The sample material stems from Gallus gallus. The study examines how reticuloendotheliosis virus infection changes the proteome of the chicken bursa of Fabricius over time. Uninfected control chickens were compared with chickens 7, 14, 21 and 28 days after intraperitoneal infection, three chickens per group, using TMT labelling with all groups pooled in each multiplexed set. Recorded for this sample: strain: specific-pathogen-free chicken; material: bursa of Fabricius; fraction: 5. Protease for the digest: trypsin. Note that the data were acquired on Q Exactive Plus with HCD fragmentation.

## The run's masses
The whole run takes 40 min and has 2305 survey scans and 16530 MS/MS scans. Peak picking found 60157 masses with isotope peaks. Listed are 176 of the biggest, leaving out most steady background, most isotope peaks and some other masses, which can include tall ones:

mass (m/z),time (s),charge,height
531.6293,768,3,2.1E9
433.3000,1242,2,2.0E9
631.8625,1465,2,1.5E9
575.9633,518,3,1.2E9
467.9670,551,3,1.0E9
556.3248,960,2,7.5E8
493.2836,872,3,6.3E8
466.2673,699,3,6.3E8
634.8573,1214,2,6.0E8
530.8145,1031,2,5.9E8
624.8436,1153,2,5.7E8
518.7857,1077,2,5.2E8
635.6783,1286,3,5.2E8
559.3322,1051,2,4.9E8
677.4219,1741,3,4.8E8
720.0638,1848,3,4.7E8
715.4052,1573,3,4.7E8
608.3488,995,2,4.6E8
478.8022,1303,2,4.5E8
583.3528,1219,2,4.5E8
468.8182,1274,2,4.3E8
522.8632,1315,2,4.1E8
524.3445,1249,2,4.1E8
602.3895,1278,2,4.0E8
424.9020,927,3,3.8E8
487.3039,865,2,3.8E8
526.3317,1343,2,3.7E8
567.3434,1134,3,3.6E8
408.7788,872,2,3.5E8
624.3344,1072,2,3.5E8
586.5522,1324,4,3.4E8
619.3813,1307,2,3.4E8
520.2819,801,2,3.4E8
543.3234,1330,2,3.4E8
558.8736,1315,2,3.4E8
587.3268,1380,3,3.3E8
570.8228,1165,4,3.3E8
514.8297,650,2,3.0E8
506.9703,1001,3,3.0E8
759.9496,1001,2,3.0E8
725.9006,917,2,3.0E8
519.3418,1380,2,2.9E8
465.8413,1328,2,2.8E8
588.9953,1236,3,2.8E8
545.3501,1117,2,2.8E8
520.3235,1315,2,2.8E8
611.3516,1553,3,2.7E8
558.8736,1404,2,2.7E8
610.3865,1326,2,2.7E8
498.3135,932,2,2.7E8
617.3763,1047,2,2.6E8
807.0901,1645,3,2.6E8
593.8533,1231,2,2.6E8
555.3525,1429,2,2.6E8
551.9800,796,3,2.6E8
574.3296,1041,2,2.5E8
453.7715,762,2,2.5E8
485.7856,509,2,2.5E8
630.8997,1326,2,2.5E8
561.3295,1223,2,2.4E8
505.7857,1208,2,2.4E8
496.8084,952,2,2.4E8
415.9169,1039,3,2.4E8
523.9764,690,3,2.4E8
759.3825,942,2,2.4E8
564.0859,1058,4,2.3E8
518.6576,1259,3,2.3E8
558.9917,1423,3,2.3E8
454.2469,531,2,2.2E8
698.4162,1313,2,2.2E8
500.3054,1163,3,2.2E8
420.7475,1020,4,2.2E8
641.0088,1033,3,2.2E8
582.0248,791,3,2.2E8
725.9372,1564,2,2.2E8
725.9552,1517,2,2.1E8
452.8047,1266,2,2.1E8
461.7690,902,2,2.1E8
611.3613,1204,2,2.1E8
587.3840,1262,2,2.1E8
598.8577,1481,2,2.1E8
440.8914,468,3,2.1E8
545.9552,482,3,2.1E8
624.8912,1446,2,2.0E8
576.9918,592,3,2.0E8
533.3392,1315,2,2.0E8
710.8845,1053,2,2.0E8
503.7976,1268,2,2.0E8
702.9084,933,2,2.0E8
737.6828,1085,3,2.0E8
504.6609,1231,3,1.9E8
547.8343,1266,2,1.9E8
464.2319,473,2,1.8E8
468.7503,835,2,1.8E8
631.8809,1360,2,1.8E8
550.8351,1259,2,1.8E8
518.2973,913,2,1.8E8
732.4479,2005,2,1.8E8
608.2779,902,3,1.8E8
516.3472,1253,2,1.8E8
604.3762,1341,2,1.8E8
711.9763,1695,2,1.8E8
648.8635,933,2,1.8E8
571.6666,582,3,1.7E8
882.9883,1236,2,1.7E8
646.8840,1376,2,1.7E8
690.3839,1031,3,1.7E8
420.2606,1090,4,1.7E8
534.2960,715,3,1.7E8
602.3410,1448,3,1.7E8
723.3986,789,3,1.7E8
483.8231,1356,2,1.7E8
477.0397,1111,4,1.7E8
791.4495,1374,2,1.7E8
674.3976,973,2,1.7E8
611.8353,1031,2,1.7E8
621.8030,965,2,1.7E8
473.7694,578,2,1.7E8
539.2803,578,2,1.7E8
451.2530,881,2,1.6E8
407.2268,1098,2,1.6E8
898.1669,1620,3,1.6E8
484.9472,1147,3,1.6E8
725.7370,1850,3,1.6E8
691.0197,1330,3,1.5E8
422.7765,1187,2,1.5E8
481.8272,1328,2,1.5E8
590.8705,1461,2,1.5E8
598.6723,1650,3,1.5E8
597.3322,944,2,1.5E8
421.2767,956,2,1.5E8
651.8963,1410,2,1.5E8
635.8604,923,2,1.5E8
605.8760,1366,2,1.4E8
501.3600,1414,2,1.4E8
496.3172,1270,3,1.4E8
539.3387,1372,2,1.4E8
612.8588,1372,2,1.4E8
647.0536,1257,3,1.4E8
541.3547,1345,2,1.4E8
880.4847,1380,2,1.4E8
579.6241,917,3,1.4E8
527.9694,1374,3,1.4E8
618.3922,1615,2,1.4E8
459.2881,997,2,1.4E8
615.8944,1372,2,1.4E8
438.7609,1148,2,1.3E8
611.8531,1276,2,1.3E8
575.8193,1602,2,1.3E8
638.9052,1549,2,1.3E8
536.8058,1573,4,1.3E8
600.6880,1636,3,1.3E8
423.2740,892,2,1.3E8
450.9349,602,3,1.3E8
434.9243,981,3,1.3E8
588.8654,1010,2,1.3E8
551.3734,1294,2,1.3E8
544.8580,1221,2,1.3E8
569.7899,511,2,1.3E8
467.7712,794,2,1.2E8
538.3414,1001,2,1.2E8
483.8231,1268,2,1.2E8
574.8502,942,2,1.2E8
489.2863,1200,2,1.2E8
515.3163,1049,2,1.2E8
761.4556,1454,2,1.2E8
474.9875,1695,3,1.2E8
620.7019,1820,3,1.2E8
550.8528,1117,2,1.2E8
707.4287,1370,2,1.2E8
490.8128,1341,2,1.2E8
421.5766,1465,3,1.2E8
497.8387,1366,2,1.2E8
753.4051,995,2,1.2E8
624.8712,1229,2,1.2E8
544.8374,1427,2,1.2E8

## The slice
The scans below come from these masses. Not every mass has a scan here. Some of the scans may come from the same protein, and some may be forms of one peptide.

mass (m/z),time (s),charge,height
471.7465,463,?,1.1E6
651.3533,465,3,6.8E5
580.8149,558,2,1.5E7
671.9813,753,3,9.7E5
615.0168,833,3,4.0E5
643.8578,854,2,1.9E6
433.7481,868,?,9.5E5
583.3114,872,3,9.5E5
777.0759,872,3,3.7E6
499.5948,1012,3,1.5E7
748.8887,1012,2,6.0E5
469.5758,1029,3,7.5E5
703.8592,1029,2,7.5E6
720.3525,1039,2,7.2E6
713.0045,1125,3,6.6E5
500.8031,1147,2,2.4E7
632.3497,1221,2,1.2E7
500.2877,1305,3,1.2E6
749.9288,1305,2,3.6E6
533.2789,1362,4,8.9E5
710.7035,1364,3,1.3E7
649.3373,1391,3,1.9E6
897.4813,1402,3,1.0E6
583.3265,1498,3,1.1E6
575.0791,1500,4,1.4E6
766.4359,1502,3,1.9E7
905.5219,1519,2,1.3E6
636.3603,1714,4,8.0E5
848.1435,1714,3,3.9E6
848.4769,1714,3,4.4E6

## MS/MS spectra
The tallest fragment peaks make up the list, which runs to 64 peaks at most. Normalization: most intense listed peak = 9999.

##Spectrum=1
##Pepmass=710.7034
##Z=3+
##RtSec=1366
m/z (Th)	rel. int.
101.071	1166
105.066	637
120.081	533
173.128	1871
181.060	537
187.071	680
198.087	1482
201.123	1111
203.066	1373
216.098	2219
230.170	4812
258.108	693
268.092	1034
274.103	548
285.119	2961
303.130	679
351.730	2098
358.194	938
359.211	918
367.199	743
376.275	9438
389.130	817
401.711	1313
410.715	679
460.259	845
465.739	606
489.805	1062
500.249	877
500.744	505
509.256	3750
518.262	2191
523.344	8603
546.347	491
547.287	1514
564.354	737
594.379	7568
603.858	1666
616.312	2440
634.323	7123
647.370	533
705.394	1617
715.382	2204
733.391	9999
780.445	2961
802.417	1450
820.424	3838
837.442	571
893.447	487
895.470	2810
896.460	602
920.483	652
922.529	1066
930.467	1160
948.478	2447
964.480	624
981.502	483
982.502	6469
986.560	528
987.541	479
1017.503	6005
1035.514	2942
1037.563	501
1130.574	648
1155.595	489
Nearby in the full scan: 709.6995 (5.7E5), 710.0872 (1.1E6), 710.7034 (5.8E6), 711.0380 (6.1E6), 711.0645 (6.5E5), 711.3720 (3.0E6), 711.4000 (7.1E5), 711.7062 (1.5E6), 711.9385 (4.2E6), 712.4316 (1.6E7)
Peak identities: 101.071 Imm-Q; 120.081 Imm-F; 173.128 internal SI-CO; 187.071 internal DA; 198.087 internal SQ-H2O; 201.123 internal SI; 203.066 internal SD; 216.098 internal SQ; 230.170 tag ion; 258.108 internal ADA; 274.103 internal SDA; 285.119 internal SQS-H2O; 303.130 internal SQS; 359.211 b_1; 376.275 y_1; 389.130 internal SDAD; 460.259 b_2; 523.344 y_2; 547.287 b_3; 594.379 y_3; 616.312 b_4-H2O; 634.323 b_4; 705.394 a_5; 715.382 b_5-H2O; 733.391 b_5; 780.445 y_5; 802.417 b_6-H2O; 820.424 b_6; 895.470 y_6; 920.483 a_7; 930.467 b_7-H2O; 948.478 b_7; 982.502 y_7; 1017.503 b_8-H2O; 1035.514 b_8
Best match: [+229.1629]-ETSSVSQSISDADAFK[+229.1629], 99%
From: TraB domain-containing protein (RCJMB04_3p9, Q5F403)

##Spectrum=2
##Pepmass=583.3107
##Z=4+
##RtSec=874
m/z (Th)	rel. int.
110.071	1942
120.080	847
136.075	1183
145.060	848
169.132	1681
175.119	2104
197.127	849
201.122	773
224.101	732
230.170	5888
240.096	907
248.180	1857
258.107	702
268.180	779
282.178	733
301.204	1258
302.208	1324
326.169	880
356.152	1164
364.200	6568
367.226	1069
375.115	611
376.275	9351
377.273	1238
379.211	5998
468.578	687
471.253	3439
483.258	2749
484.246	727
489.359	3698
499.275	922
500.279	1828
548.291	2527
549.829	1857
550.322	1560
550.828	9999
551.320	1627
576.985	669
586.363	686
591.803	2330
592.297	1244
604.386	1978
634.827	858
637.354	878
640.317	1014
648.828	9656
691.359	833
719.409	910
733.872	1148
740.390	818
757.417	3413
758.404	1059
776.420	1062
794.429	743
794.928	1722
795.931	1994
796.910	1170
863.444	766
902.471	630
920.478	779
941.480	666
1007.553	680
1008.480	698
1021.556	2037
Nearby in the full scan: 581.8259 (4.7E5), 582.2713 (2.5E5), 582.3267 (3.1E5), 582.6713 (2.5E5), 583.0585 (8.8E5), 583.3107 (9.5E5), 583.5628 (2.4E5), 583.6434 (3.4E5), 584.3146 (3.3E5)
Peak identities: 145.060 internal GS; 230.170 tag ion; 375.115 internal SGDD; 376.275 y_1; 379.211 b_4(2+); 471.253 b_6(2+); 489.359 y_2; 548.291 b_8(2+); 591.803 b_9(2+); 604.386 y_3; 640.317 b_10-NH3(2+); 648.828 b_10(2+); 719.409 y_4; 733.872 b_12(2+); 740.390 b_4-NH3; 757.417 b_4; 796.910 b_14-H2O(2+); 902.471 y_7-H2O; 920.478 y_7
Best match: [+229.1629]-RQQDPSPGSNLGSGDDLK[+229.1629] selected as M+1, 99%
From: Core-binding factor subunit beta (RCJMB04_3c8, Q5ZM50)

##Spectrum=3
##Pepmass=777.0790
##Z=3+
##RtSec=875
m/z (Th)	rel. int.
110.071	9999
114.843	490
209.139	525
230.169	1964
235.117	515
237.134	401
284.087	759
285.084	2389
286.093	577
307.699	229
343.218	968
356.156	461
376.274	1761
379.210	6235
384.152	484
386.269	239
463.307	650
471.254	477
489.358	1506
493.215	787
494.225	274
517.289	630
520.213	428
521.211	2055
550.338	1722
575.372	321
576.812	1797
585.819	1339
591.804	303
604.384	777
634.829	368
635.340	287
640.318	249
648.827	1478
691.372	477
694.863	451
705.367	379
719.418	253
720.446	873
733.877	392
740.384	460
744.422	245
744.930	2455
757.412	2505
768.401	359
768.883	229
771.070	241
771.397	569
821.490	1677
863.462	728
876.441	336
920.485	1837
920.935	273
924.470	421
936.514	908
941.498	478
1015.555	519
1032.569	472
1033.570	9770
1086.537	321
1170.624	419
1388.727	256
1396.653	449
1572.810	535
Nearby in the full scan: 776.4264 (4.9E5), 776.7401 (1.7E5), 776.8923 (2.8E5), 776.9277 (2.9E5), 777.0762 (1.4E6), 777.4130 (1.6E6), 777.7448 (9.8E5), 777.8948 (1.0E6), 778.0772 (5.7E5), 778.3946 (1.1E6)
Peak identities: 230.169 tag ion; 356.156 internal PGSN; 376.274 y_1; 379.210 b_4(2+); 386.269 b_1; 471.254 b_6(2+); 489.358 y_2; 517.289 y_8(2+); 591.804 b_9(2+); 604.384 y_3; 640.318 b_10-NH3(2+); 648.827 b_10(2+); 694.863 y_12(2+); 705.367 b_11(2+); 719.418 y_4; 733.877 b_12(2+); 740.384 b_4-NH3; 757.412 b_4; 768.883 b_13-NH3(2+); 771.070 parent-H2O(3+); 771.397 parent-NH3(3+); 863.462 y_6; 920.485 y_7; 920.935 b_16(2+); 924.470 b_6-NH3; 941.498 b_6; 1015.555 y_8-H2O; 1033.570 y_8; 1388.727 y_12; 1572.810 y_14
Best match: [+229.1629]-RQQDPSPGSNLGSGDDLK[+229.1629], 99%
From: Core-binding factor subunit beta (RCJMB04_3c8, Q5ZM50)

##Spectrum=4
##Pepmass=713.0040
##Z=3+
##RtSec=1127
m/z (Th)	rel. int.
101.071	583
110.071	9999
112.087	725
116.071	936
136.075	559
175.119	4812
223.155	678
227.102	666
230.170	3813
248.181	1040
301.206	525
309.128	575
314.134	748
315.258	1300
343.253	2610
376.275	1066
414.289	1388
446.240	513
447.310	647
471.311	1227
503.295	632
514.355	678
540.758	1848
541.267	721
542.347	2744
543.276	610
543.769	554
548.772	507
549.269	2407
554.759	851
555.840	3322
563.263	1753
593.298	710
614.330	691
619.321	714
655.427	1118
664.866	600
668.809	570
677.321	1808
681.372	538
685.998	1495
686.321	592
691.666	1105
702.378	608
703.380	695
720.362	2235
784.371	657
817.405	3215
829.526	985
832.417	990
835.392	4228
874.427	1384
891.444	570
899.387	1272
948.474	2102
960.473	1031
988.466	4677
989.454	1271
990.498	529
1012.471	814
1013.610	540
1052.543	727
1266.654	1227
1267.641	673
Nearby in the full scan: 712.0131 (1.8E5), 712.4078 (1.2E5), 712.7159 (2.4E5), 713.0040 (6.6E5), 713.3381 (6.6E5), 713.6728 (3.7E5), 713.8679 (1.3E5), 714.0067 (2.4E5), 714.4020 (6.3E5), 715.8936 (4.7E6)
Peak identities: 101.071 Imm-Q; 110.071 Imm-H; 112.087 Imm-R-NH3; 175.119 y_1; 230.170 tag ion; 309.128 internal GNH; 315.258 a_1; 343.253 b_1; 471.311 b_2; 514.355 a_3; 542.347 b_3; 554.759 b_8-NH3(2+); 563.263 b_8(2+); 619.321 y_5-CH4SO; 668.809 b_10-NH3(2+); 677.321 b_10(2+); 691.666 parent-CH4SO(3+); 702.378 b_4; 720.362 y_6-CH4SO; 784.371 y_6; 817.405 b_5; 835.392 y_7-CH4SO; 874.427 b_6; 899.387 y_7; 948.474 y_8-CH4SO; 960.473 a_7; 988.466 b_7; 1012.471 y_8
Best match: [+229.1629]-LQAC[+57.0215]DGNHIDTM[+15.9949]FVDR, 99%
From: Abhydrolase domain containing 16A, phospholipase (A0A8V0WZV8)

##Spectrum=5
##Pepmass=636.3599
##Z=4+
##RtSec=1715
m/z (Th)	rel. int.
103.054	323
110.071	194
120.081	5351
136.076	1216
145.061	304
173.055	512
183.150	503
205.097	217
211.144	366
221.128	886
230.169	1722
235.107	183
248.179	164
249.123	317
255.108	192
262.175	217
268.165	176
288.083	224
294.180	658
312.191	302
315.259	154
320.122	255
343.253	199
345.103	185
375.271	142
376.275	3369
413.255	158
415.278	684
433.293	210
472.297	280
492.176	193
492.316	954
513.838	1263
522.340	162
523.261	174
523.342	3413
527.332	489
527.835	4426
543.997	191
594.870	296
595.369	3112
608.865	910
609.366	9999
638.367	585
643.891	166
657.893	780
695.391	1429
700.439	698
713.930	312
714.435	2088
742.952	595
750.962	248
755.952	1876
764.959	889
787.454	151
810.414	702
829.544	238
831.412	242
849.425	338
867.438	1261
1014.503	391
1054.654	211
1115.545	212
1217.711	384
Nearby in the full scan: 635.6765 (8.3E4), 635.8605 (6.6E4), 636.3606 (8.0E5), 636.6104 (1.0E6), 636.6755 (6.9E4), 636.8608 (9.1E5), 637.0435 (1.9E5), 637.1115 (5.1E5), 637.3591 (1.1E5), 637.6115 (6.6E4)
Peak identities: 120.081 Imm-F; 136.076 Imm-Y; 145.061 internal GD-CO; 173.055 internal GD; 183.150 internal PL-CO; 205.097 internal FG; 211.144 internal PL; 221.128 internal TF-CO; 230.169 tag ion; 235.107 internal AY; 249.123 internal TF; 262.175 y_2(2+); 288.083 internal DGD; 294.180 internal PLT-H2O; 312.191 internal PLT; 315.259 a_1; 320.122 internal FGD; 343.253 b_1; 345.103 internal GDGD; 376.275 y_1; 415.278 b_3(2+); 472.297 b_2; 492.316 b_5(2+); 523.342 y_2; 527.835 b_6(2+); 609.366 b_7(2+); 638.367 y_3; 657.893 b_8(2+); 695.391 y_4; 714.435 b_9(2+); 755.952 b_10-H2O(2+); 764.959 b_10(2+); 810.414 y_5; 829.544 b_3; 849.425 y_6-H2O; 867.438 y_6; 1014.503 y_7; 1054.654 b_6; 1115.545 y_8
Best match: [+229.1629]-IEK[+229.1629]PGAYPLTFGDGDFK[+229.1629], 99%
From: E3 ubiquitin-protein ligase UHRF (UHRF2, A0A8V0YPN2)

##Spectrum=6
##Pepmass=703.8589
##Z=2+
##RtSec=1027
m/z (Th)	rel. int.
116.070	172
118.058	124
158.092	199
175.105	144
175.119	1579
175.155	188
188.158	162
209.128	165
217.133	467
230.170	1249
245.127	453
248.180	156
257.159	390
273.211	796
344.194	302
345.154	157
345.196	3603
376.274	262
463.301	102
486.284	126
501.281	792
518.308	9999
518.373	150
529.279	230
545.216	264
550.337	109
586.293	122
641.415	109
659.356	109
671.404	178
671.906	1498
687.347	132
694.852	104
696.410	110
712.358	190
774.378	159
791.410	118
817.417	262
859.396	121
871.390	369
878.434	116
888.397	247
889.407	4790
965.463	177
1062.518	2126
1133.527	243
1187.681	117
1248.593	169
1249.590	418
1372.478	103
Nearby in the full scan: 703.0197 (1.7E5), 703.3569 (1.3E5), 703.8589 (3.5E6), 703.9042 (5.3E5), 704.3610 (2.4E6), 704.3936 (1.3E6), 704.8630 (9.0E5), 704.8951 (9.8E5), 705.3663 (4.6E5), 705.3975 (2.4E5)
Peak identities: 158.092 y_1-NH3; 175.119 y_1; 217.133 internal PF-CO; 230.170 tag ion; 245.127 internal PF; 257.159 y_2-NH3; 344.194 internal PFV; 345.196 b_1; 501.281 a_3; 518.308 y_4; 529.279 b_3; 545.216 internal PSGTSD; 659.356 a_5; 687.347 b_5; 694.852 parent-H2O(2+); 774.378 b_6; 871.390 b_7-H2O; 878.434 y_8; 889.407 b_7; 965.463 y_9; 1062.518 y_10; 1133.527 b_9
Best match: [+229.1629]-DPSGTSDPFVR, 99%
From: RAS protein activator like 1 (RASAL1, A0A8V0X2V3)

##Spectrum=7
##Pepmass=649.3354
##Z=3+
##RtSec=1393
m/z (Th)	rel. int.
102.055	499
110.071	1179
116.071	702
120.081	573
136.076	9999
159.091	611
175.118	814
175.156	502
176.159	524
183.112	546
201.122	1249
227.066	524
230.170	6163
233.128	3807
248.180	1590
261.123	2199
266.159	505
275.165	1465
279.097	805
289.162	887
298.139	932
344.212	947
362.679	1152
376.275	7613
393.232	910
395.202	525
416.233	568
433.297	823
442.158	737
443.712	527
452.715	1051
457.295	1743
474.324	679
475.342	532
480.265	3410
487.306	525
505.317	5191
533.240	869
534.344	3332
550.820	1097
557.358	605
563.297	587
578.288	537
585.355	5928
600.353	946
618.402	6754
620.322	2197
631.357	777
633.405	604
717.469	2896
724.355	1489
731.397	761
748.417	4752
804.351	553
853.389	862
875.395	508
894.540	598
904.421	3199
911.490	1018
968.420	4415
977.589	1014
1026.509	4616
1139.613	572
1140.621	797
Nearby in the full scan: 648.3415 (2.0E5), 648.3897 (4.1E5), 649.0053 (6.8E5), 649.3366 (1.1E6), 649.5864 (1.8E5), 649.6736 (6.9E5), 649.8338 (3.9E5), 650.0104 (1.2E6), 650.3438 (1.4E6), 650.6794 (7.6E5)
Peak identities: 102.055 Imm-E; 136.076 Imm-Y; 230.170 tag ion; 376.275 y_1; 393.232 b_1; 480.265 b_2; 487.306 y_2-H2O; 505.317 y_2; 618.402 y_3; 717.469 y_4; 724.355 b_4; 853.389 b_5; 904.421 b_6-CH4SO; 968.420 b_6; 977.589 y_6
Best match: [+229.1629]-YSPM[+15.9949]EDPYVIEK[+229.1629] selected as M+1, 90%
From: Glutathione peroxidase (GPX4, A0A8V1AGW9)

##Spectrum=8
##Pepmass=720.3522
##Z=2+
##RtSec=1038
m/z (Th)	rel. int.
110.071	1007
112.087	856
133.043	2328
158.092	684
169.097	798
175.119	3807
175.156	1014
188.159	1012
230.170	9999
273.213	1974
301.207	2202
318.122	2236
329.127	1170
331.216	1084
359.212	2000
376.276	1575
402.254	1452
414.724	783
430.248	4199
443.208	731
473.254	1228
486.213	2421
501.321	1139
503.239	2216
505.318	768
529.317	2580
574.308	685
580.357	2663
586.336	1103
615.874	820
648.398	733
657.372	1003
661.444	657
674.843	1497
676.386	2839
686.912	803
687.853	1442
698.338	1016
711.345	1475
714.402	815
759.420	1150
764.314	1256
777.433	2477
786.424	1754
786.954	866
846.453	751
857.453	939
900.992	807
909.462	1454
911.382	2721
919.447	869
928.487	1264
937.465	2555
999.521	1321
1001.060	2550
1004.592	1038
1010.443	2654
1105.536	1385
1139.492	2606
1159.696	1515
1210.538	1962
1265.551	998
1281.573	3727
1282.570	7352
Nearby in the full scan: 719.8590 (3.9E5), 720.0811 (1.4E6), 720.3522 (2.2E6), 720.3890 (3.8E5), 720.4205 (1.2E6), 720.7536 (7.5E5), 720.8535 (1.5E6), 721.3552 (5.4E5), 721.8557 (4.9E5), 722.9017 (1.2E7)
Peak identities: 112.087 Imm-R-NH3; 133.043 Imm-C(cam); 158.092 y_1-NH3; 169.097 internal PA; 175.119 y_1; 230.170 tag ion; 273.213 a_1; 301.207 b_1; 318.122 y_2-NH3; 329.127 internal C[+57.0215]PA; 402.254 a_2; 430.248 b_2; 486.213 y_4-NH3; 501.321 a_3; 503.239 y_4; 529.317 b_3; 676.386 b_4; 711.345 parent-H2O(2+); 759.420 b_5-H2O; 764.314 y_6; 777.433 b_5; 909.462 a_6; 911.382 y_7; 919.447 b_6-H2O; 937.465 b_6; 1010.443 y_8; 1139.492 y_9
Best match: [+229.1629]-AEVFTC[+57.0215]PAC[+57.0215]R, 99%
From: E3 ubiquitin-protein ligase UHRF (UHRF2, A0A8V0YPN2)
Probably mixed in: [+229.1629]-ENLAEAAAPAK[+229.1629]EEK[+229.1629]/3 at m/z 720.08, with 376.276 y_1; 473.254 b_2; 505.318 y_2; 586.336 b_3; 657.372 b_4; 857.453 b_6; 928.487 b_7

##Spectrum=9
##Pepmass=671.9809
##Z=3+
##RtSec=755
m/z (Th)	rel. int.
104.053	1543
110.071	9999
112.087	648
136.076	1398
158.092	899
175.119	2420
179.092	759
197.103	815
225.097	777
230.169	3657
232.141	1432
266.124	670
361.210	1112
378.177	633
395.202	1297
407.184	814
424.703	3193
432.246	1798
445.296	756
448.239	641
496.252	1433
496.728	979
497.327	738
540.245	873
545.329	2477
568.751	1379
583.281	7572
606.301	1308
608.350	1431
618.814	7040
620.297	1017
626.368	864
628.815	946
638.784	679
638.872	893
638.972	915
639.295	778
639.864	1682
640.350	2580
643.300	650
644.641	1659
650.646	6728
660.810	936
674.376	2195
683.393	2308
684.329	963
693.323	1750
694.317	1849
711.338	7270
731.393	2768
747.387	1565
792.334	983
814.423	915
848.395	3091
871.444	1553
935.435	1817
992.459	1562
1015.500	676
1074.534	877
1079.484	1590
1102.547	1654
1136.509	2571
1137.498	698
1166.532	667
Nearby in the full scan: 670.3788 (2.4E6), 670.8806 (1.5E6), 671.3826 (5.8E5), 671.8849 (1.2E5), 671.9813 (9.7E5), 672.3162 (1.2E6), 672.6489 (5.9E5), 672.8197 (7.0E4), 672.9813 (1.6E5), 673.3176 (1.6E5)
Peak identities: 104.053 Imm-M; 110.071 Imm-H; 112.087 Imm-R-NH3; 136.076 Imm-Y; 158.092 y_1-NH3; 175.119 y_1; 197.103 internal SH-CO; 225.097 internal SH; 230.169 tag ion; 232.141 y_2; 266.124 internal HQ; 361.210 b_1; 378.177 y_3-NH3; 395.202 y_3; 424.703 y_7(2+); 432.246 b_2; 496.252 y_4; 496.728 y_9(2+); 540.245 y_10(2+); 545.329 b_3; 568.751 y_11(2+); 583.281 y_5; 643.300 b_11-H2O(2+); 650.646 parent-CH4SO(3+); 674.376 b_4; 693.323 y_6-H2O; 694.317 y_6-NH3; 711.338 y_6; 731.393 b_5; 848.395 y_7; 992.459 y_9; 1015.500 b_9-CH4SO; 1079.484 y_10; 1136.509 y_11; 1166.532 b_10
Best match: [+229.1629]-MALEGM[+15.9949]GSGSHQSTYGR, 99%
From: Epsin 3 (EPN3, F1NZR2)

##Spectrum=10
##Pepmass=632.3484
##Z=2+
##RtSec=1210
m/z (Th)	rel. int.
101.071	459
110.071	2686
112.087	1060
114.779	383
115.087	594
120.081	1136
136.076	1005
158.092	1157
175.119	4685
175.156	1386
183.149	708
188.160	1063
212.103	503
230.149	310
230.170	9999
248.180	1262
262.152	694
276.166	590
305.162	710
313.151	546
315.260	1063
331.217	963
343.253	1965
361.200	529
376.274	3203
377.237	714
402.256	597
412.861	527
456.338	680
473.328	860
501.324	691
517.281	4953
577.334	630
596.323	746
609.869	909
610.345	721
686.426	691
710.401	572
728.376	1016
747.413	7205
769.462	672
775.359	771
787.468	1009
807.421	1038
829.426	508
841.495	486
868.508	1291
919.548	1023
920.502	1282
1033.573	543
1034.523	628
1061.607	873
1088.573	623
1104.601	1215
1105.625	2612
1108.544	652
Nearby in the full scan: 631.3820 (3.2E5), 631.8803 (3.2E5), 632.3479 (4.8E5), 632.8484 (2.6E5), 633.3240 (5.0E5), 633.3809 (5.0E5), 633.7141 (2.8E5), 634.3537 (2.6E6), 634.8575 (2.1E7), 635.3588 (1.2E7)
Peak identities: 112.087 Imm-R-NH3; 120.081 Imm-F; 158.092 y_1-NH3; 175.119 y_1; 230.170 tag ion; 305.162 y_2-NH3; 313.151 internal PNT; 331.217 b_1; 402.256 b_2; 517.281 b_3; 596.323 b_4-H2O; 728.376 b_5; 747.413 y_6; 829.426 b_6
Best match: [+229.1629]-TADPNTLFR, 80%
From: RAS protein activator like 1 (RASAL1, A0A8V0X2V3), if the peptide is right

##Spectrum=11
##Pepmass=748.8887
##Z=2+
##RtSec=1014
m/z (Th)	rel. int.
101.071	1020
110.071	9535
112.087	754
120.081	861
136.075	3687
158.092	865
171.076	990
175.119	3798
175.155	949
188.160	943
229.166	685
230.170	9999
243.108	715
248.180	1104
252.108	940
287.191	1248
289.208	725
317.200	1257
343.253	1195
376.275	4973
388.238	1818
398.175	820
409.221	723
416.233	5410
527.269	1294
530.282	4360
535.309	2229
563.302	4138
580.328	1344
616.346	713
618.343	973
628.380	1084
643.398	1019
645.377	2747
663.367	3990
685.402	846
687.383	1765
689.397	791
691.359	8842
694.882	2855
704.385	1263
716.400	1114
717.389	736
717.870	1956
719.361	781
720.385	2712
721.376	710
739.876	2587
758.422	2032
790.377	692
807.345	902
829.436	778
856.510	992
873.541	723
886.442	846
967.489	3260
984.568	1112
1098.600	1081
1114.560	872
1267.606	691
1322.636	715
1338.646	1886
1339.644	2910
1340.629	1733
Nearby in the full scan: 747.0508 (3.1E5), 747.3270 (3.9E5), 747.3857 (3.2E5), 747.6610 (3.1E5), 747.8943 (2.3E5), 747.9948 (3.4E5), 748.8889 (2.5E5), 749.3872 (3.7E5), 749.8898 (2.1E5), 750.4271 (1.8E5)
Peak identities: 110.071 Imm-H; 112.087 Imm-R-NH3; 120.081 Imm-F; 136.075 Imm-Y; 158.092 y_1-NH3; 175.119 y_1; 230.170 tag ion; 289.208 a_1; 317.200 b_1; 388.238 b_2; 530.282 y_4; 689.397 b_5; 739.876 parent-H2O(2+); 967.489 b_7; 1114.560 b_8
Best match: [+229.1629]-SATSIYDFHAR, 99%
From: Glutathione peroxidase (GPX4, A0A8V1AGW9)

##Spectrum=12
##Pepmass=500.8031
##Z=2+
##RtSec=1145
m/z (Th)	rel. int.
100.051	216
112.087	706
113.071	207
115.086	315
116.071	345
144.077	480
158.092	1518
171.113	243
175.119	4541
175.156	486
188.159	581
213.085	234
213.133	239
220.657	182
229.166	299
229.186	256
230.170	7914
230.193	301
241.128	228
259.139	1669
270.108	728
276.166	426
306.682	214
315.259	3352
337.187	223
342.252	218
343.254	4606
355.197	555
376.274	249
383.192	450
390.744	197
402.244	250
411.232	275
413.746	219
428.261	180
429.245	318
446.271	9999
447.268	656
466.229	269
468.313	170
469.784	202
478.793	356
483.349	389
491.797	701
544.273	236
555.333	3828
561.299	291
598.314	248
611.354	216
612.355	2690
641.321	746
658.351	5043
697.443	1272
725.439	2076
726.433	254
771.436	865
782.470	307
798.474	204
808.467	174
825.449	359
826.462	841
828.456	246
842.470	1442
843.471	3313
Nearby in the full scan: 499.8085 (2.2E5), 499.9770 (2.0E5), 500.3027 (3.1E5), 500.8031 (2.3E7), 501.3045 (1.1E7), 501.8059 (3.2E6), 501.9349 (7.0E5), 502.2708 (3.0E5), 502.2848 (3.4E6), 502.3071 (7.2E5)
Peak identities: 112.087 Imm-R-NH3; 158.092 y_1-NH3; 171.113 internal GL; 175.119 y_1; 213.085 internal PD; 230.170 tag ion; 259.139 y_2-NH3; 270.108 internal PDG; 276.166 y_2; 315.259 a_1; 343.254 b_1; 383.192 internal PDGL; 428.261 y_4-H2O; 429.245 y_4-NH3; 446.271 y_4; 491.797 parent-H2O(2+); 544.273 y_5-NH3; 555.333 b_3; 561.299 y_5; 612.355 b_4; 641.321 y_6-NH3; 658.351 y_6; 697.443 a_5; 725.439 b_5
Best match: [+229.1629]-LPDGLTR, 70%; [+229.1629]-LPDGITR, 30%
From: DNA replication licensing factor MCM5 (MCM5, Q5ZKL0)

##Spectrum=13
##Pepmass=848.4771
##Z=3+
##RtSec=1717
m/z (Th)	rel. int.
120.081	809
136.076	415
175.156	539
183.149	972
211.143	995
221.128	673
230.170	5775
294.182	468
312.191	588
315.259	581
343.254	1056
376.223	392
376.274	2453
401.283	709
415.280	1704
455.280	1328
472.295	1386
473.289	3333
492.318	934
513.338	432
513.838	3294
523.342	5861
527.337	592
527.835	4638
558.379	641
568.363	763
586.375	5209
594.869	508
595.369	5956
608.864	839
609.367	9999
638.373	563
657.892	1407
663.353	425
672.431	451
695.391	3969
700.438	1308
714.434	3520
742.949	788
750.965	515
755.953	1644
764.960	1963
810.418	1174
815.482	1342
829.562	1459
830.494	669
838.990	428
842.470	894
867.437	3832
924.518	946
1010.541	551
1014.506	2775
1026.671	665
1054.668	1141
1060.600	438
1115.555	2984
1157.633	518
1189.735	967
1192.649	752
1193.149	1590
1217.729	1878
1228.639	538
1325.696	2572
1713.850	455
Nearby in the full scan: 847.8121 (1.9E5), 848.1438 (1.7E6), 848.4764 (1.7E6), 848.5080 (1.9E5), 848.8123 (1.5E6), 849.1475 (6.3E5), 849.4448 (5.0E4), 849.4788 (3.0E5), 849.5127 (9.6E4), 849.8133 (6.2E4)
Peak identities: 120.081 Imm-F; 136.076 Imm-Y; 183.149 internal PL-CO; 211.143 internal PL; 230.170 tag ion; 294.182 internal PLT-H2O; 312.191 internal PLT; 315.259 a_1; 343.254 b_1; 376.274 y_1; 415.280 b_3(2+); 472.295 b_2; 492.318 b_5(2+); 523.342 y_2; 527.835 b_6(2+); 609.367 b_7(2+); 638.373 y_3; 657.892 b_8(2+); 663.353 y_10(2+); 695.391 y_4; 714.434 b_9(2+); 755.953 b_10-H2O(2+); 764.960 b_10(2+); 810.418 y_5; 829.562 b_3; 842.470 parent-NH3(3+); 867.437 y_6; 924.518 b_13(2+); 1010.541 b_15(2+); 1014.506 y_7; 1026.671 a_6; 1054.668 b_6; 1115.555 y_8; 1189.735 a_7; 1217.729 b_7; 1228.639 y_9; 1325.696 y_10; 1713.850 y_14
Best match: [+229.1629]-IEK[+229.1629]PGAYPLTFGDGDFK[+229.1629] selected as M+1, 99%
From: E3 ubiquitin-protein ligase UHRF (UHRF2, A0A8V0YPN2)

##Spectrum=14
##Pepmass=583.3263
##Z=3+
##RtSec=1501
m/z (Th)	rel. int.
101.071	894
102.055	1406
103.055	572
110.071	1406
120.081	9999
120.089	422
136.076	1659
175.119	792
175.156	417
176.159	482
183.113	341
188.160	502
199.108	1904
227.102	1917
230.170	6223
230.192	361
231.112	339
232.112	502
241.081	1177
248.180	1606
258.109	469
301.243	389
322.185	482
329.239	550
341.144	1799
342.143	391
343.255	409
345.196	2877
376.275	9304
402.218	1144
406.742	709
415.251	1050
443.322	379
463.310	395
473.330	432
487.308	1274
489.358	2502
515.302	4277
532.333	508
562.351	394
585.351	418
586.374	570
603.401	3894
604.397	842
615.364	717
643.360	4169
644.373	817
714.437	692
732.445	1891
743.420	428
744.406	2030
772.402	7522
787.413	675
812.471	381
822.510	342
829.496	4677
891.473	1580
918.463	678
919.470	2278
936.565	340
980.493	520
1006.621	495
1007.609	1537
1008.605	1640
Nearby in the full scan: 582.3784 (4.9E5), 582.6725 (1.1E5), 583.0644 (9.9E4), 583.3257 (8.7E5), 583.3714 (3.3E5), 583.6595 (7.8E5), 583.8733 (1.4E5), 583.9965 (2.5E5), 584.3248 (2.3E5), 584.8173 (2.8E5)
Peak identities: 101.071 Imm-Q; 102.055 Imm-E; 120.081 Imm-F; 230.170 tag ion; 301.243 a_1; 329.239 b_1; 376.275 y_1; 473.330 y_2; 487.308 a_3; 515.302 b_3; 615.364 a_4; 643.360 b_4; 744.406 a_5; 772.402 b_5
Best match: [+229.1629]-VDAQEENFLPK[+229.1629], 95%
From: Sulfatase 2 (SULF2, A0A8V0ZYN4)

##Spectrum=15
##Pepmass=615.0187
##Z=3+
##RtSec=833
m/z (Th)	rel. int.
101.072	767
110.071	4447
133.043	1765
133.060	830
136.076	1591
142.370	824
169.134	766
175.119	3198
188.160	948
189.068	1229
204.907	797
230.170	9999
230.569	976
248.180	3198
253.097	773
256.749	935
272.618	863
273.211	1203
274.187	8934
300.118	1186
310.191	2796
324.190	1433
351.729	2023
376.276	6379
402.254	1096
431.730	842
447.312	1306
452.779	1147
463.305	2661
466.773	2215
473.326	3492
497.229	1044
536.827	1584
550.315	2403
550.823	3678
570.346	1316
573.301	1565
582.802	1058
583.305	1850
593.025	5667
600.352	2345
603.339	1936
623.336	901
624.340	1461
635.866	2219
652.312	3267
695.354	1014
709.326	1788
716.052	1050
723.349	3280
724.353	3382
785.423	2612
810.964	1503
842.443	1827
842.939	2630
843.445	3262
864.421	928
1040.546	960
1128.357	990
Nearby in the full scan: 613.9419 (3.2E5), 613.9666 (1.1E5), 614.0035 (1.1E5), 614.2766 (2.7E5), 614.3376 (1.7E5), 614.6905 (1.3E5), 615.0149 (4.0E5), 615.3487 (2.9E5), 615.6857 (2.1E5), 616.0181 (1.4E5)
Peak identities: 175.119 y_1; 230.170 tag ion; 274.187 y_2; 300.118 internal PSD; 351.729 b_2(2+); 402.254 b_3(2+); 466.773 b_4(2+); 550.823 b_6(2+); 573.301 y_5; 600.352 b_7(2+); 635.866 b_8(2+); 785.423 b_11(2+); 1040.546 y_10
Best match: [+229.1629]-K[+229.1629]DTEPAVAPSDVR, 60%
From: Ral GTPase activating protein catalytic subunit alpha 2 (RALGAPA2, A0A8V0YYS5), if the peptide is right

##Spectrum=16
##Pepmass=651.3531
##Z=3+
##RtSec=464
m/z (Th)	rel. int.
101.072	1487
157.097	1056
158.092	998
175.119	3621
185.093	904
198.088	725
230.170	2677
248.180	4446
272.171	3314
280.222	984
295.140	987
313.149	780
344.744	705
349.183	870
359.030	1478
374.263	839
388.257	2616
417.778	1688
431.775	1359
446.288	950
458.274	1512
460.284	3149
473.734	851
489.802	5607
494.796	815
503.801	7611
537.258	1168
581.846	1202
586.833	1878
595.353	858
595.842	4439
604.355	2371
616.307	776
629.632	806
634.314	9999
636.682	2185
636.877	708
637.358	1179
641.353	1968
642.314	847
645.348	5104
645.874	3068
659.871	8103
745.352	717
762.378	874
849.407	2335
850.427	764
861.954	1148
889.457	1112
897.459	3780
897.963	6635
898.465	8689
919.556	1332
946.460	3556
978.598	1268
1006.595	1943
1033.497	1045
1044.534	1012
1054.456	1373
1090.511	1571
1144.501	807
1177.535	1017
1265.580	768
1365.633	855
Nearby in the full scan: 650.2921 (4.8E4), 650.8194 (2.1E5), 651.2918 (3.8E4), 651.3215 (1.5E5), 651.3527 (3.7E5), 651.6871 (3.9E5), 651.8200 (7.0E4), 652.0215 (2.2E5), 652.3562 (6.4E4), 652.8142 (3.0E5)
Peak identities: 101.072 Imm-Q; 157.097 internal SP-CO; 158.092 y_1-NH3; 175.119 y_1; 185.093 internal SP; 230.170 tag ion; 295.140 internal PSQ-H2O; 313.149 internal PSQ; 344.744 b_2(2+); 349.183 y_3; 388.257 b_3(2+); 431.775 b_4(2+); 460.284 b_5(2+); 473.734 y_9(2+); 494.796 b_6-H2O(2+); 503.801 b_6(2+); 537.258 y_5; 586.833 b_8-H2O(2+); 595.842 b_8(2+); 616.307 y_6-H2O; 634.314 y_6; 645.348 parent-H2O(3+); 659.871 b_9(2+); 745.352 y_7-NH3; 762.378 y_7; 849.407 y_8; 919.556 b_5; 946.460 y_9; 978.598 a_6; 1006.595 b_6; 1033.497 y_10; 1090.511 y_11; 1177.535 y_12; 1365.633 y_14
Best match: [+229.1629]-K[+229.1629]TSSGSPSQPSTSSR, 99%
From: E3 ubiquitin-protein ligase UHRF (UHRF2, A0A8V0YPN2)

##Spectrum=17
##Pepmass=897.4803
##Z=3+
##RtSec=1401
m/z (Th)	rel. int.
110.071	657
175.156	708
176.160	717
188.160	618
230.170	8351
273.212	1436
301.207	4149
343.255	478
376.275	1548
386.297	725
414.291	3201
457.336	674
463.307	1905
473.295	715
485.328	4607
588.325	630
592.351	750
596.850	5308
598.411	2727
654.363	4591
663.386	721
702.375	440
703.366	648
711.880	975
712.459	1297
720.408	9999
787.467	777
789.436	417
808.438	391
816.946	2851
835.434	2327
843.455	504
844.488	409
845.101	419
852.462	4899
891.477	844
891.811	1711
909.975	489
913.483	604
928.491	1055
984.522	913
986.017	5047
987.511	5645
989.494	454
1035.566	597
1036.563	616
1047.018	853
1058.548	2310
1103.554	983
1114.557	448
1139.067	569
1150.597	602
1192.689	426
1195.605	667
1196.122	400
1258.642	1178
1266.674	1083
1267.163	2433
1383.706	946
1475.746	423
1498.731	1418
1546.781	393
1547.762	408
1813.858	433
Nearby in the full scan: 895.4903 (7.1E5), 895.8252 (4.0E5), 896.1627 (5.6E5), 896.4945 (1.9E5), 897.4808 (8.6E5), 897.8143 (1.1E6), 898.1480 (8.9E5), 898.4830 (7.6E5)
Peak identities: 230.170 tag ion; 273.212 a_1; 301.207 b_1; 376.275 y_1; 386.297 a_2; 414.291 b_2; 457.336 a_3; 463.307 y_2; 485.328 b_3; 592.351 y_3; 596.850 y_7(2+); 598.411 b_4; 654.363 y_8(2+); 663.386 y_4; 703.366 y_9-NH3(2+); 711.880 y_9(2+); 712.459 b_5; 720.408 y_5; 808.438 y_11-NH3(2+); 816.946 y_11(2+); 835.434 y_6; 843.455 y_12-H2O(2+); 852.462 y_12(2+); 891.477 parent-H2O(3+); 891.811 parent-NH3(3+); 909.975 y_13(2+); 913.483 internal PLDDK[+229.1629]N[+0.9840]; 986.017 b_14(2+); 987.511 b_7; 1047.018 y_15(2+); 1058.548 b_8; 1103.554 y_16(2+); 1114.557 b_17(2+); 1139.067 y_17(2+); 1192.689 y_7; 1195.605 y_18(2+); 1383.706 b_11; 1498.731 b_12
Best match: [+229.1629]-ALALNC[+57.0215]DAPLDDK[+229.1629]N[+0.9840]GAESK[+229.1629], 99%
From: E3 ubiquitin-protein ligase UHRF (UHRF2, A0A8V0YPN2)

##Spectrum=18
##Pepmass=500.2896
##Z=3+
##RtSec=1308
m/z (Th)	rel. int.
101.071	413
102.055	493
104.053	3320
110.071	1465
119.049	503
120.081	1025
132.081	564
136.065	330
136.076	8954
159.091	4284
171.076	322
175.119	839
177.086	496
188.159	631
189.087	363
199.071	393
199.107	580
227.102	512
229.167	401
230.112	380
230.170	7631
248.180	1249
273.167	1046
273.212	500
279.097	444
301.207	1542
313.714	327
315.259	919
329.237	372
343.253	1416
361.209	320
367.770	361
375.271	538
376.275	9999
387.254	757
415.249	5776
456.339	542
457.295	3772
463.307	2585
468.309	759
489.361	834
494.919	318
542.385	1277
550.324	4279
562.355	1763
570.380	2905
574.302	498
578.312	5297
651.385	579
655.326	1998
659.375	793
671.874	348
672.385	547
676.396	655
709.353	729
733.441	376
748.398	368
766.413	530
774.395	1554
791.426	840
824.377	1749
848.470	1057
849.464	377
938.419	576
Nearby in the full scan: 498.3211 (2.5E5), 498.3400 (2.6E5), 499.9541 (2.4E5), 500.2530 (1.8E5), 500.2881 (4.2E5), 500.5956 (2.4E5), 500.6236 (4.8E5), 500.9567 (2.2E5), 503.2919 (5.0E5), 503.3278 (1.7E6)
Peak identities: 136.076 Imm-Y; 230.170 tag ion; 315.259 a_1; 343.253 b_1; 376.275 y_1; 457.295 b_2; 463.307 y_2; 542.385 a_3; 570.380 b_3; 651.385 y_4; 733.441 b_4; 748.398 y_5-H2O; 766.413 y_5; 848.470 b_5
Best match: [+229.1629]-INLYDTSSK[+229.1629], 99%
From: Uncharacterized protein (RCJMB04_5d16, Q5F3W8)
Probably mixed in: [+229.1629]-ANYMDNWK[+229.1629]/3 at m/z 500.60, with 415.249 b_2; 562.355 y_2; 578.312 b_3; 676.396 y_3; 709.353 b_4; 791.426 y_4; 824.377 b_5; 938.419 b_6

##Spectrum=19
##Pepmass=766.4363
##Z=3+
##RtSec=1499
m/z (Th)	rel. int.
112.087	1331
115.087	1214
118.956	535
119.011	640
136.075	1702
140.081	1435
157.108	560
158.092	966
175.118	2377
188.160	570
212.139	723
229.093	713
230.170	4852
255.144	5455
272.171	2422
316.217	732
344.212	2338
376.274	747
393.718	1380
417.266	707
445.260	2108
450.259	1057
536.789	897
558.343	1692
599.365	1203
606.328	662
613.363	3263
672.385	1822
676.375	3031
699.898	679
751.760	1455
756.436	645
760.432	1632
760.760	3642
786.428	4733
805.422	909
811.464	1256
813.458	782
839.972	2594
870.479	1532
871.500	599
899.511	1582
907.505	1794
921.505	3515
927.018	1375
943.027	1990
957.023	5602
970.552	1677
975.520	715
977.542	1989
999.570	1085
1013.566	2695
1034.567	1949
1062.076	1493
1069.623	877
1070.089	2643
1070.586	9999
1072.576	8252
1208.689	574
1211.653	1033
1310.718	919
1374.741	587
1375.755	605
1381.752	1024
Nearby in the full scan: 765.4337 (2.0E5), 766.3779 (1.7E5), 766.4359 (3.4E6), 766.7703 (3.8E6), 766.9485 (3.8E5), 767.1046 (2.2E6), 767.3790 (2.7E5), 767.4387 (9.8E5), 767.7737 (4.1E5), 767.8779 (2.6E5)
Peak identities: 112.087 Imm-R-NH3; 136.075 Imm-Y; 157.108 y_1-H2O; 158.092 y_1-NH3; 175.118 y_1; 229.093 internal NN; 230.170 tag ion; 255.144 y_2-NH3; 272.171 y_2; 316.217 a_1; 344.212 b_1; 417.266 a_2; 445.260 b_2; 536.789 y_10(2+); 558.343 b_3; 606.328 y_11-NH3(2+); 613.363 b_9(2+); 672.385 b_4; 676.375 y_6; 699.898 y_13(2+); 756.436 y_14(2+); 760.432 parent-H2O(3+); 760.760 parent-NH3(3+); 786.428 b_5; 805.422 y_7; 811.464 b_13(2+); 813.458 y_15(2+); 839.972 b_14(2+); 870.479 y_16(2+); 899.511 b_6; 921.505 b_15(2+); 927.018 y_17(2+); 957.023 b_16(2+); 970.552 b_7; 975.520 y_9; 977.542 y_18(2+); 1013.566 b_17(2+); 1069.623 b_8; 1072.576 y_10; 1208.689 b_9-NH3; 1211.653 y_11-NH3; 1310.718 y_12-NH3; 1381.752 y_13-NH3
Best match: [+229.1629]-NTINNIAVRPGLEGYALPR, 99%
From: DNA replication licensing factor MCM5 (MCM5, Q5ZKL0)

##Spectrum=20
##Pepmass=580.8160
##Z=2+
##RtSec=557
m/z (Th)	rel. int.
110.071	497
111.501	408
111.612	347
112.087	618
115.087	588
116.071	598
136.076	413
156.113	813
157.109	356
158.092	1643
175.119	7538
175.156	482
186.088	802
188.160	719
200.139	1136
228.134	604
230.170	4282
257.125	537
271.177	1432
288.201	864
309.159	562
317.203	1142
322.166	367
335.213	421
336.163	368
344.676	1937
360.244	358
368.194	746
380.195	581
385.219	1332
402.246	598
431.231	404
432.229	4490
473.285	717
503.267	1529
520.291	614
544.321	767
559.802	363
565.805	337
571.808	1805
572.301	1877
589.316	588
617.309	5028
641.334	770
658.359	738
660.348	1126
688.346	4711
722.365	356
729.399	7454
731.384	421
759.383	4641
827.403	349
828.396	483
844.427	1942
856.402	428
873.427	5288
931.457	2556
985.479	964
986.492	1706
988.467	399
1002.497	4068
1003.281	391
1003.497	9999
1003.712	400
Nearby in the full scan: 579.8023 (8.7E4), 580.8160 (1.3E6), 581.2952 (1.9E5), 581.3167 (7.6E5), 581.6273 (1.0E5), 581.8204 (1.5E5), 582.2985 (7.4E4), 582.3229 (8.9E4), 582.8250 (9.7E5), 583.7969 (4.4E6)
Peak identities: 112.087 Imm-R-NH3; 157.109 y_1-H2O; 158.092 y_1-NH3; 175.119 y_1; 186.088 internal AN; 200.139 internal NI-CO; 228.134 internal NI; 230.170 tag ion; 257.125 internal ANA; 271.177 y_2-NH3; 288.201 y_2; 317.203 b_1; 385.219 y_3-NH3; 402.246 y_3; 432.229 b_2; 473.285 y_4; 503.267 b_3; 544.321 y_5; 571.808 parent-H2O(2+); 572.301 parent-NH3(2+); 589.316 a_4; 617.309 b_4; 641.334 y_6-NH3; 658.359 y_6; 660.348 a_5; 688.346 b_5; 729.399 y_7; 731.384 a_6; 759.383 b_6; 827.403 y_8-NH3; 844.427 y_8; 856.402 b_7-NH3; 873.427 b_7
Best match: [+229.1629]-SDANAANIR, 99%
From: DNA replication licensing factor MCM5 (MCM5, Q5ZKL0)

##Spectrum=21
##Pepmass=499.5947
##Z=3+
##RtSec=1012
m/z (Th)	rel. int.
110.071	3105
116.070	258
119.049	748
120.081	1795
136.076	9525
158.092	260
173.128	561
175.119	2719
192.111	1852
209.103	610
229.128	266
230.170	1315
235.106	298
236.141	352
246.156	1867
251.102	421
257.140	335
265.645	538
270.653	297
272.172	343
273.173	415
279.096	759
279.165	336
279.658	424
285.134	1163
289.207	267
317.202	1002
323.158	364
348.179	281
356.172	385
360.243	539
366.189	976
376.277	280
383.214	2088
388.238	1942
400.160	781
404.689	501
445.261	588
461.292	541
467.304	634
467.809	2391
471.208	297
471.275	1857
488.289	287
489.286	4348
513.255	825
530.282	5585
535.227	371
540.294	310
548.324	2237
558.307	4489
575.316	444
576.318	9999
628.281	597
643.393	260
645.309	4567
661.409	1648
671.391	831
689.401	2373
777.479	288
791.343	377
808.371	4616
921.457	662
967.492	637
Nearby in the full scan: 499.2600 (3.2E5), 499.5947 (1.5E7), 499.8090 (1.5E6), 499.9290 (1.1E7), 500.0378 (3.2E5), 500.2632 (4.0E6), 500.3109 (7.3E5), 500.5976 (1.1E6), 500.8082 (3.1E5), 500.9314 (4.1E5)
Same neutral mass as scan 11, at another charge and at about the same time. The peaks in common include that scan's b_1, b_2, b_5, b_7, y_1 and y_4.
Peak identities: 110.071 Imm-H; 120.081 Imm-F; 136.076 Imm-Y; 158.092 y_1-NH3; 175.119 y_1; 192.111 y_3(2+); 209.103 internal HA; 229.128 y_2-NH3; 230.170 tag ion; 246.156 y_2; 251.102 internal YD-CO; 257.140 internal FH-CO; 265.645 y_4(2+); 279.096 internal YD; 285.134 internal FH; 289.207 a_1; 317.202 b_1; 323.158 y_5(2+); 356.172 internal FHA; 360.243 a_2; 366.189 y_3-NH3; 383.214 y_3; 388.238 b_2; 400.160 internal DFH; 404.689 y_6(2+); 461.292 a_3; 471.275 b_3-H2O; 489.286 b_3; 513.255 y_4-NH3; 530.282 y_4; 548.324 a_4; 558.307 b_4-H2O; 576.318 b_4; 628.281 y_5-NH3; 645.309 y_5; 661.409 a_5; 671.391 b_5-H2O; 689.401 b_5; 791.343 y_6-NH3; 808.371 y_6; 921.457 y_7; 967.492 b_7
Best match: [+229.1629]-SATSIYDFHAR, 99%
From: Glutathione peroxidase (GPX4, A0A8V1AGW9)

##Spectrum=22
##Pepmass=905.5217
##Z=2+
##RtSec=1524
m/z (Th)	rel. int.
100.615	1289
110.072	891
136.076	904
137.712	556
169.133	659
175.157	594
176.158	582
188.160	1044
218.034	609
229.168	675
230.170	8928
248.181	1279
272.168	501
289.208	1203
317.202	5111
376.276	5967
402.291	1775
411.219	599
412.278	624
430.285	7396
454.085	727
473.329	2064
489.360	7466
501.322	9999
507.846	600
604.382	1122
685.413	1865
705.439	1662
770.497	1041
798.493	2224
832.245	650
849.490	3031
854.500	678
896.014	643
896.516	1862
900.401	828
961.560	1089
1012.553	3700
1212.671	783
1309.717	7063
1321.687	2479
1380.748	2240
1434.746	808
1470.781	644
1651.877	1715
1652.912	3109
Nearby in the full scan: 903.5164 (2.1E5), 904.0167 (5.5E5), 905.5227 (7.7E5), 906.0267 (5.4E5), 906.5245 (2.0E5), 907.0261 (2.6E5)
Peak identities: 136.076 Imm-Y; 230.170 tag ion; 289.208 a_1; 317.202 b_1; 376.276 y_1; 402.291 a_2; 412.278 b_2-H2O; 430.285 b_2; 473.329 a_3; 489.360 y_2; 501.322 b_3; 604.382 y_3; 685.413 b_5; 705.439 y_4; 770.497 a_6; 798.493 b_6; 849.490 y_6; 896.516 parent-H2O(2+); 961.560 b_7; 1012.553 y_7; 1212.671 y_9; 1309.717 y_10; 1321.687 b_11; 1380.748 y_11; 1434.746 b_12
Best match: [+229.1629]-SIAPSIYGSTDIK[+229.1629], 99%
From: DNA replication licensing factor MCM5 (MCM5, Q5ZKL0)

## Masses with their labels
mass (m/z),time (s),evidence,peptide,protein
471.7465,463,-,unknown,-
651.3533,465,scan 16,[+229.1629]-K[+229.1629]TSSGSPSQPSTSSR,UHRF2
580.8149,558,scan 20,[+229.1629]-SDANAANIR,MCM5
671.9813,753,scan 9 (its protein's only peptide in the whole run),[+229.1629]-MALEGM[+15.9949]GSGSHQSTYGR,EPN3 (rests on one peptide)
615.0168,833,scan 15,[+229.1629]-K[+229.1629]DTEPAVAPSDVR (uncertain),"RALGAPA2, if the peptide is right"
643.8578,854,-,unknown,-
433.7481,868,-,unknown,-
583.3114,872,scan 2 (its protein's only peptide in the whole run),[+229.1629]-RQQDPSPGSNLGSGDDLK[+229.1629] selected as M+1,Core-binding factor subunit beta (Q5ZM50) (rests on one peptide)
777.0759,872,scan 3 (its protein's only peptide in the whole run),[+229.1629]-RQQDPSPGSNLGSGDDLK[+229.1629],Core-binding factor subunit beta (Q5ZM50) (rests on one peptide)
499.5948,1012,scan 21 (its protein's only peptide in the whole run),[+229.1629]-SATSIYDFHAR,GPX4 (rests on one peptide)
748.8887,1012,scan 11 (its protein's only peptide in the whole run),[+229.1629]-SATSIYDFHAR,GPX4 (rests on one peptide)
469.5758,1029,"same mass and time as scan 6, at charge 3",[+229.1629]-DPSGTSDPFVR,RASAL1
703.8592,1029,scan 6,[+229.1629]-DPSGTSDPFVR,RASAL1
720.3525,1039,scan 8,[+229.1629]-AEVFTC[+57.0215]PAC[+57.0215]R,UHRF2
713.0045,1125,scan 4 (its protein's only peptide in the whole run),[+229.1629]-LQAC[+57.0215]DGNHIDTM[+15.9949]FVDR,"Abhydrolase domain containing 16A, phospholipase (A0A8V0WZV8) (rests on one peptide)"
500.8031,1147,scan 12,[+229.1629]-LPDGLTR (I or L uncertain),MCM5
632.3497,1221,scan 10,[+229.1629]-TADPNTLFR (uncertain),"RASAL1, if the peptide is right"
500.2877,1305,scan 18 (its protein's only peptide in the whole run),[+229.1629]-INLYDTSSK[+229.1629],Uncharacterized protein (Q5F3W8) (rests on one peptide)
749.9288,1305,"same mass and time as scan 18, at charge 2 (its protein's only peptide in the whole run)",[+229.1629]-INLYDTSSK[+229.1629],Uncharacterized protein (Q5F3W8) (rests on one peptide)
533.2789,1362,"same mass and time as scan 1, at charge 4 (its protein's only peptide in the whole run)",[+229.1629]-ETSSVSQSISDADAFK[+229.1629],TraB domain-containing protein (Q5F403) (rests on one peptide)
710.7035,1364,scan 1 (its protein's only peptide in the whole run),[+229.1629]-ETSSVSQSISDADAFK[+229.1629],TraB domain-containing protein (Q5F403) (rests on one peptide)
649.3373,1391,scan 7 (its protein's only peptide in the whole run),[+229.1629]-YSPM[+15.9949]EDPYVIEK[+229.1629] selected as M+1,GPX4 (rests on one peptide)
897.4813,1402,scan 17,[+229.1629]-ALALNC[+57.0215]DAPLDDK[+229.1629]N[+0.9840]GAESK[+229.1629],UHRF2
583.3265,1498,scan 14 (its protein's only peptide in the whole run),[+229.1629]-VDAQEENFLPK[+229.1629],SULF2 (rests on one peptide)
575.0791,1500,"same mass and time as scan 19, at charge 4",[+229.1629]-NTINNIAVRPGLEGYALPR,MCM5
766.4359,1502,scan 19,[+229.1629]-NTINNIAVRPGLEGYALPR,MCM5
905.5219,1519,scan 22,[+229.1629]-SIAPSIYGSTDIK[+229.1629],MCM5
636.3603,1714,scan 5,[+229.1629]-IEK[+229.1629]PGAYPLTFGDGDFK[+229.1629],UHRF2
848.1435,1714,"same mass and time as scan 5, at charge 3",[+229.1629]-IEK[+229.1629]PGAYPLTFGDGDFK[+229.1629],UHRF2
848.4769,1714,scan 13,[+229.1629]-IEK[+229.1629]PGAYPLTFGDGDFK[+229.1629] selected as M+1,UHRF2

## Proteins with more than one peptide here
- Scans 5, 8, 13, 16 and 17: 4 peptides of E3 ubiquitin-protein ligase UHRF (UHRF2, A0A8V0YPN2). These scans cover residues 106-120, 312-328, 540-558 and 777-786 of its 816 residues.
- Scans 7, 11 and 21: 2 peptides of Glutathione peroxidase (GPX4, A0A8V1AGW9). These scans cover residues 34-44 and 175-186 of its 192 residues.
- Scans 12, 19, 20 and 22: 4 peptides of DNA replication licensing factor MCM5 (MCM5, Q5ZKL0). These scans cover residues 130-138, 177-195, 338-350 and 365-371 of its 734 residues.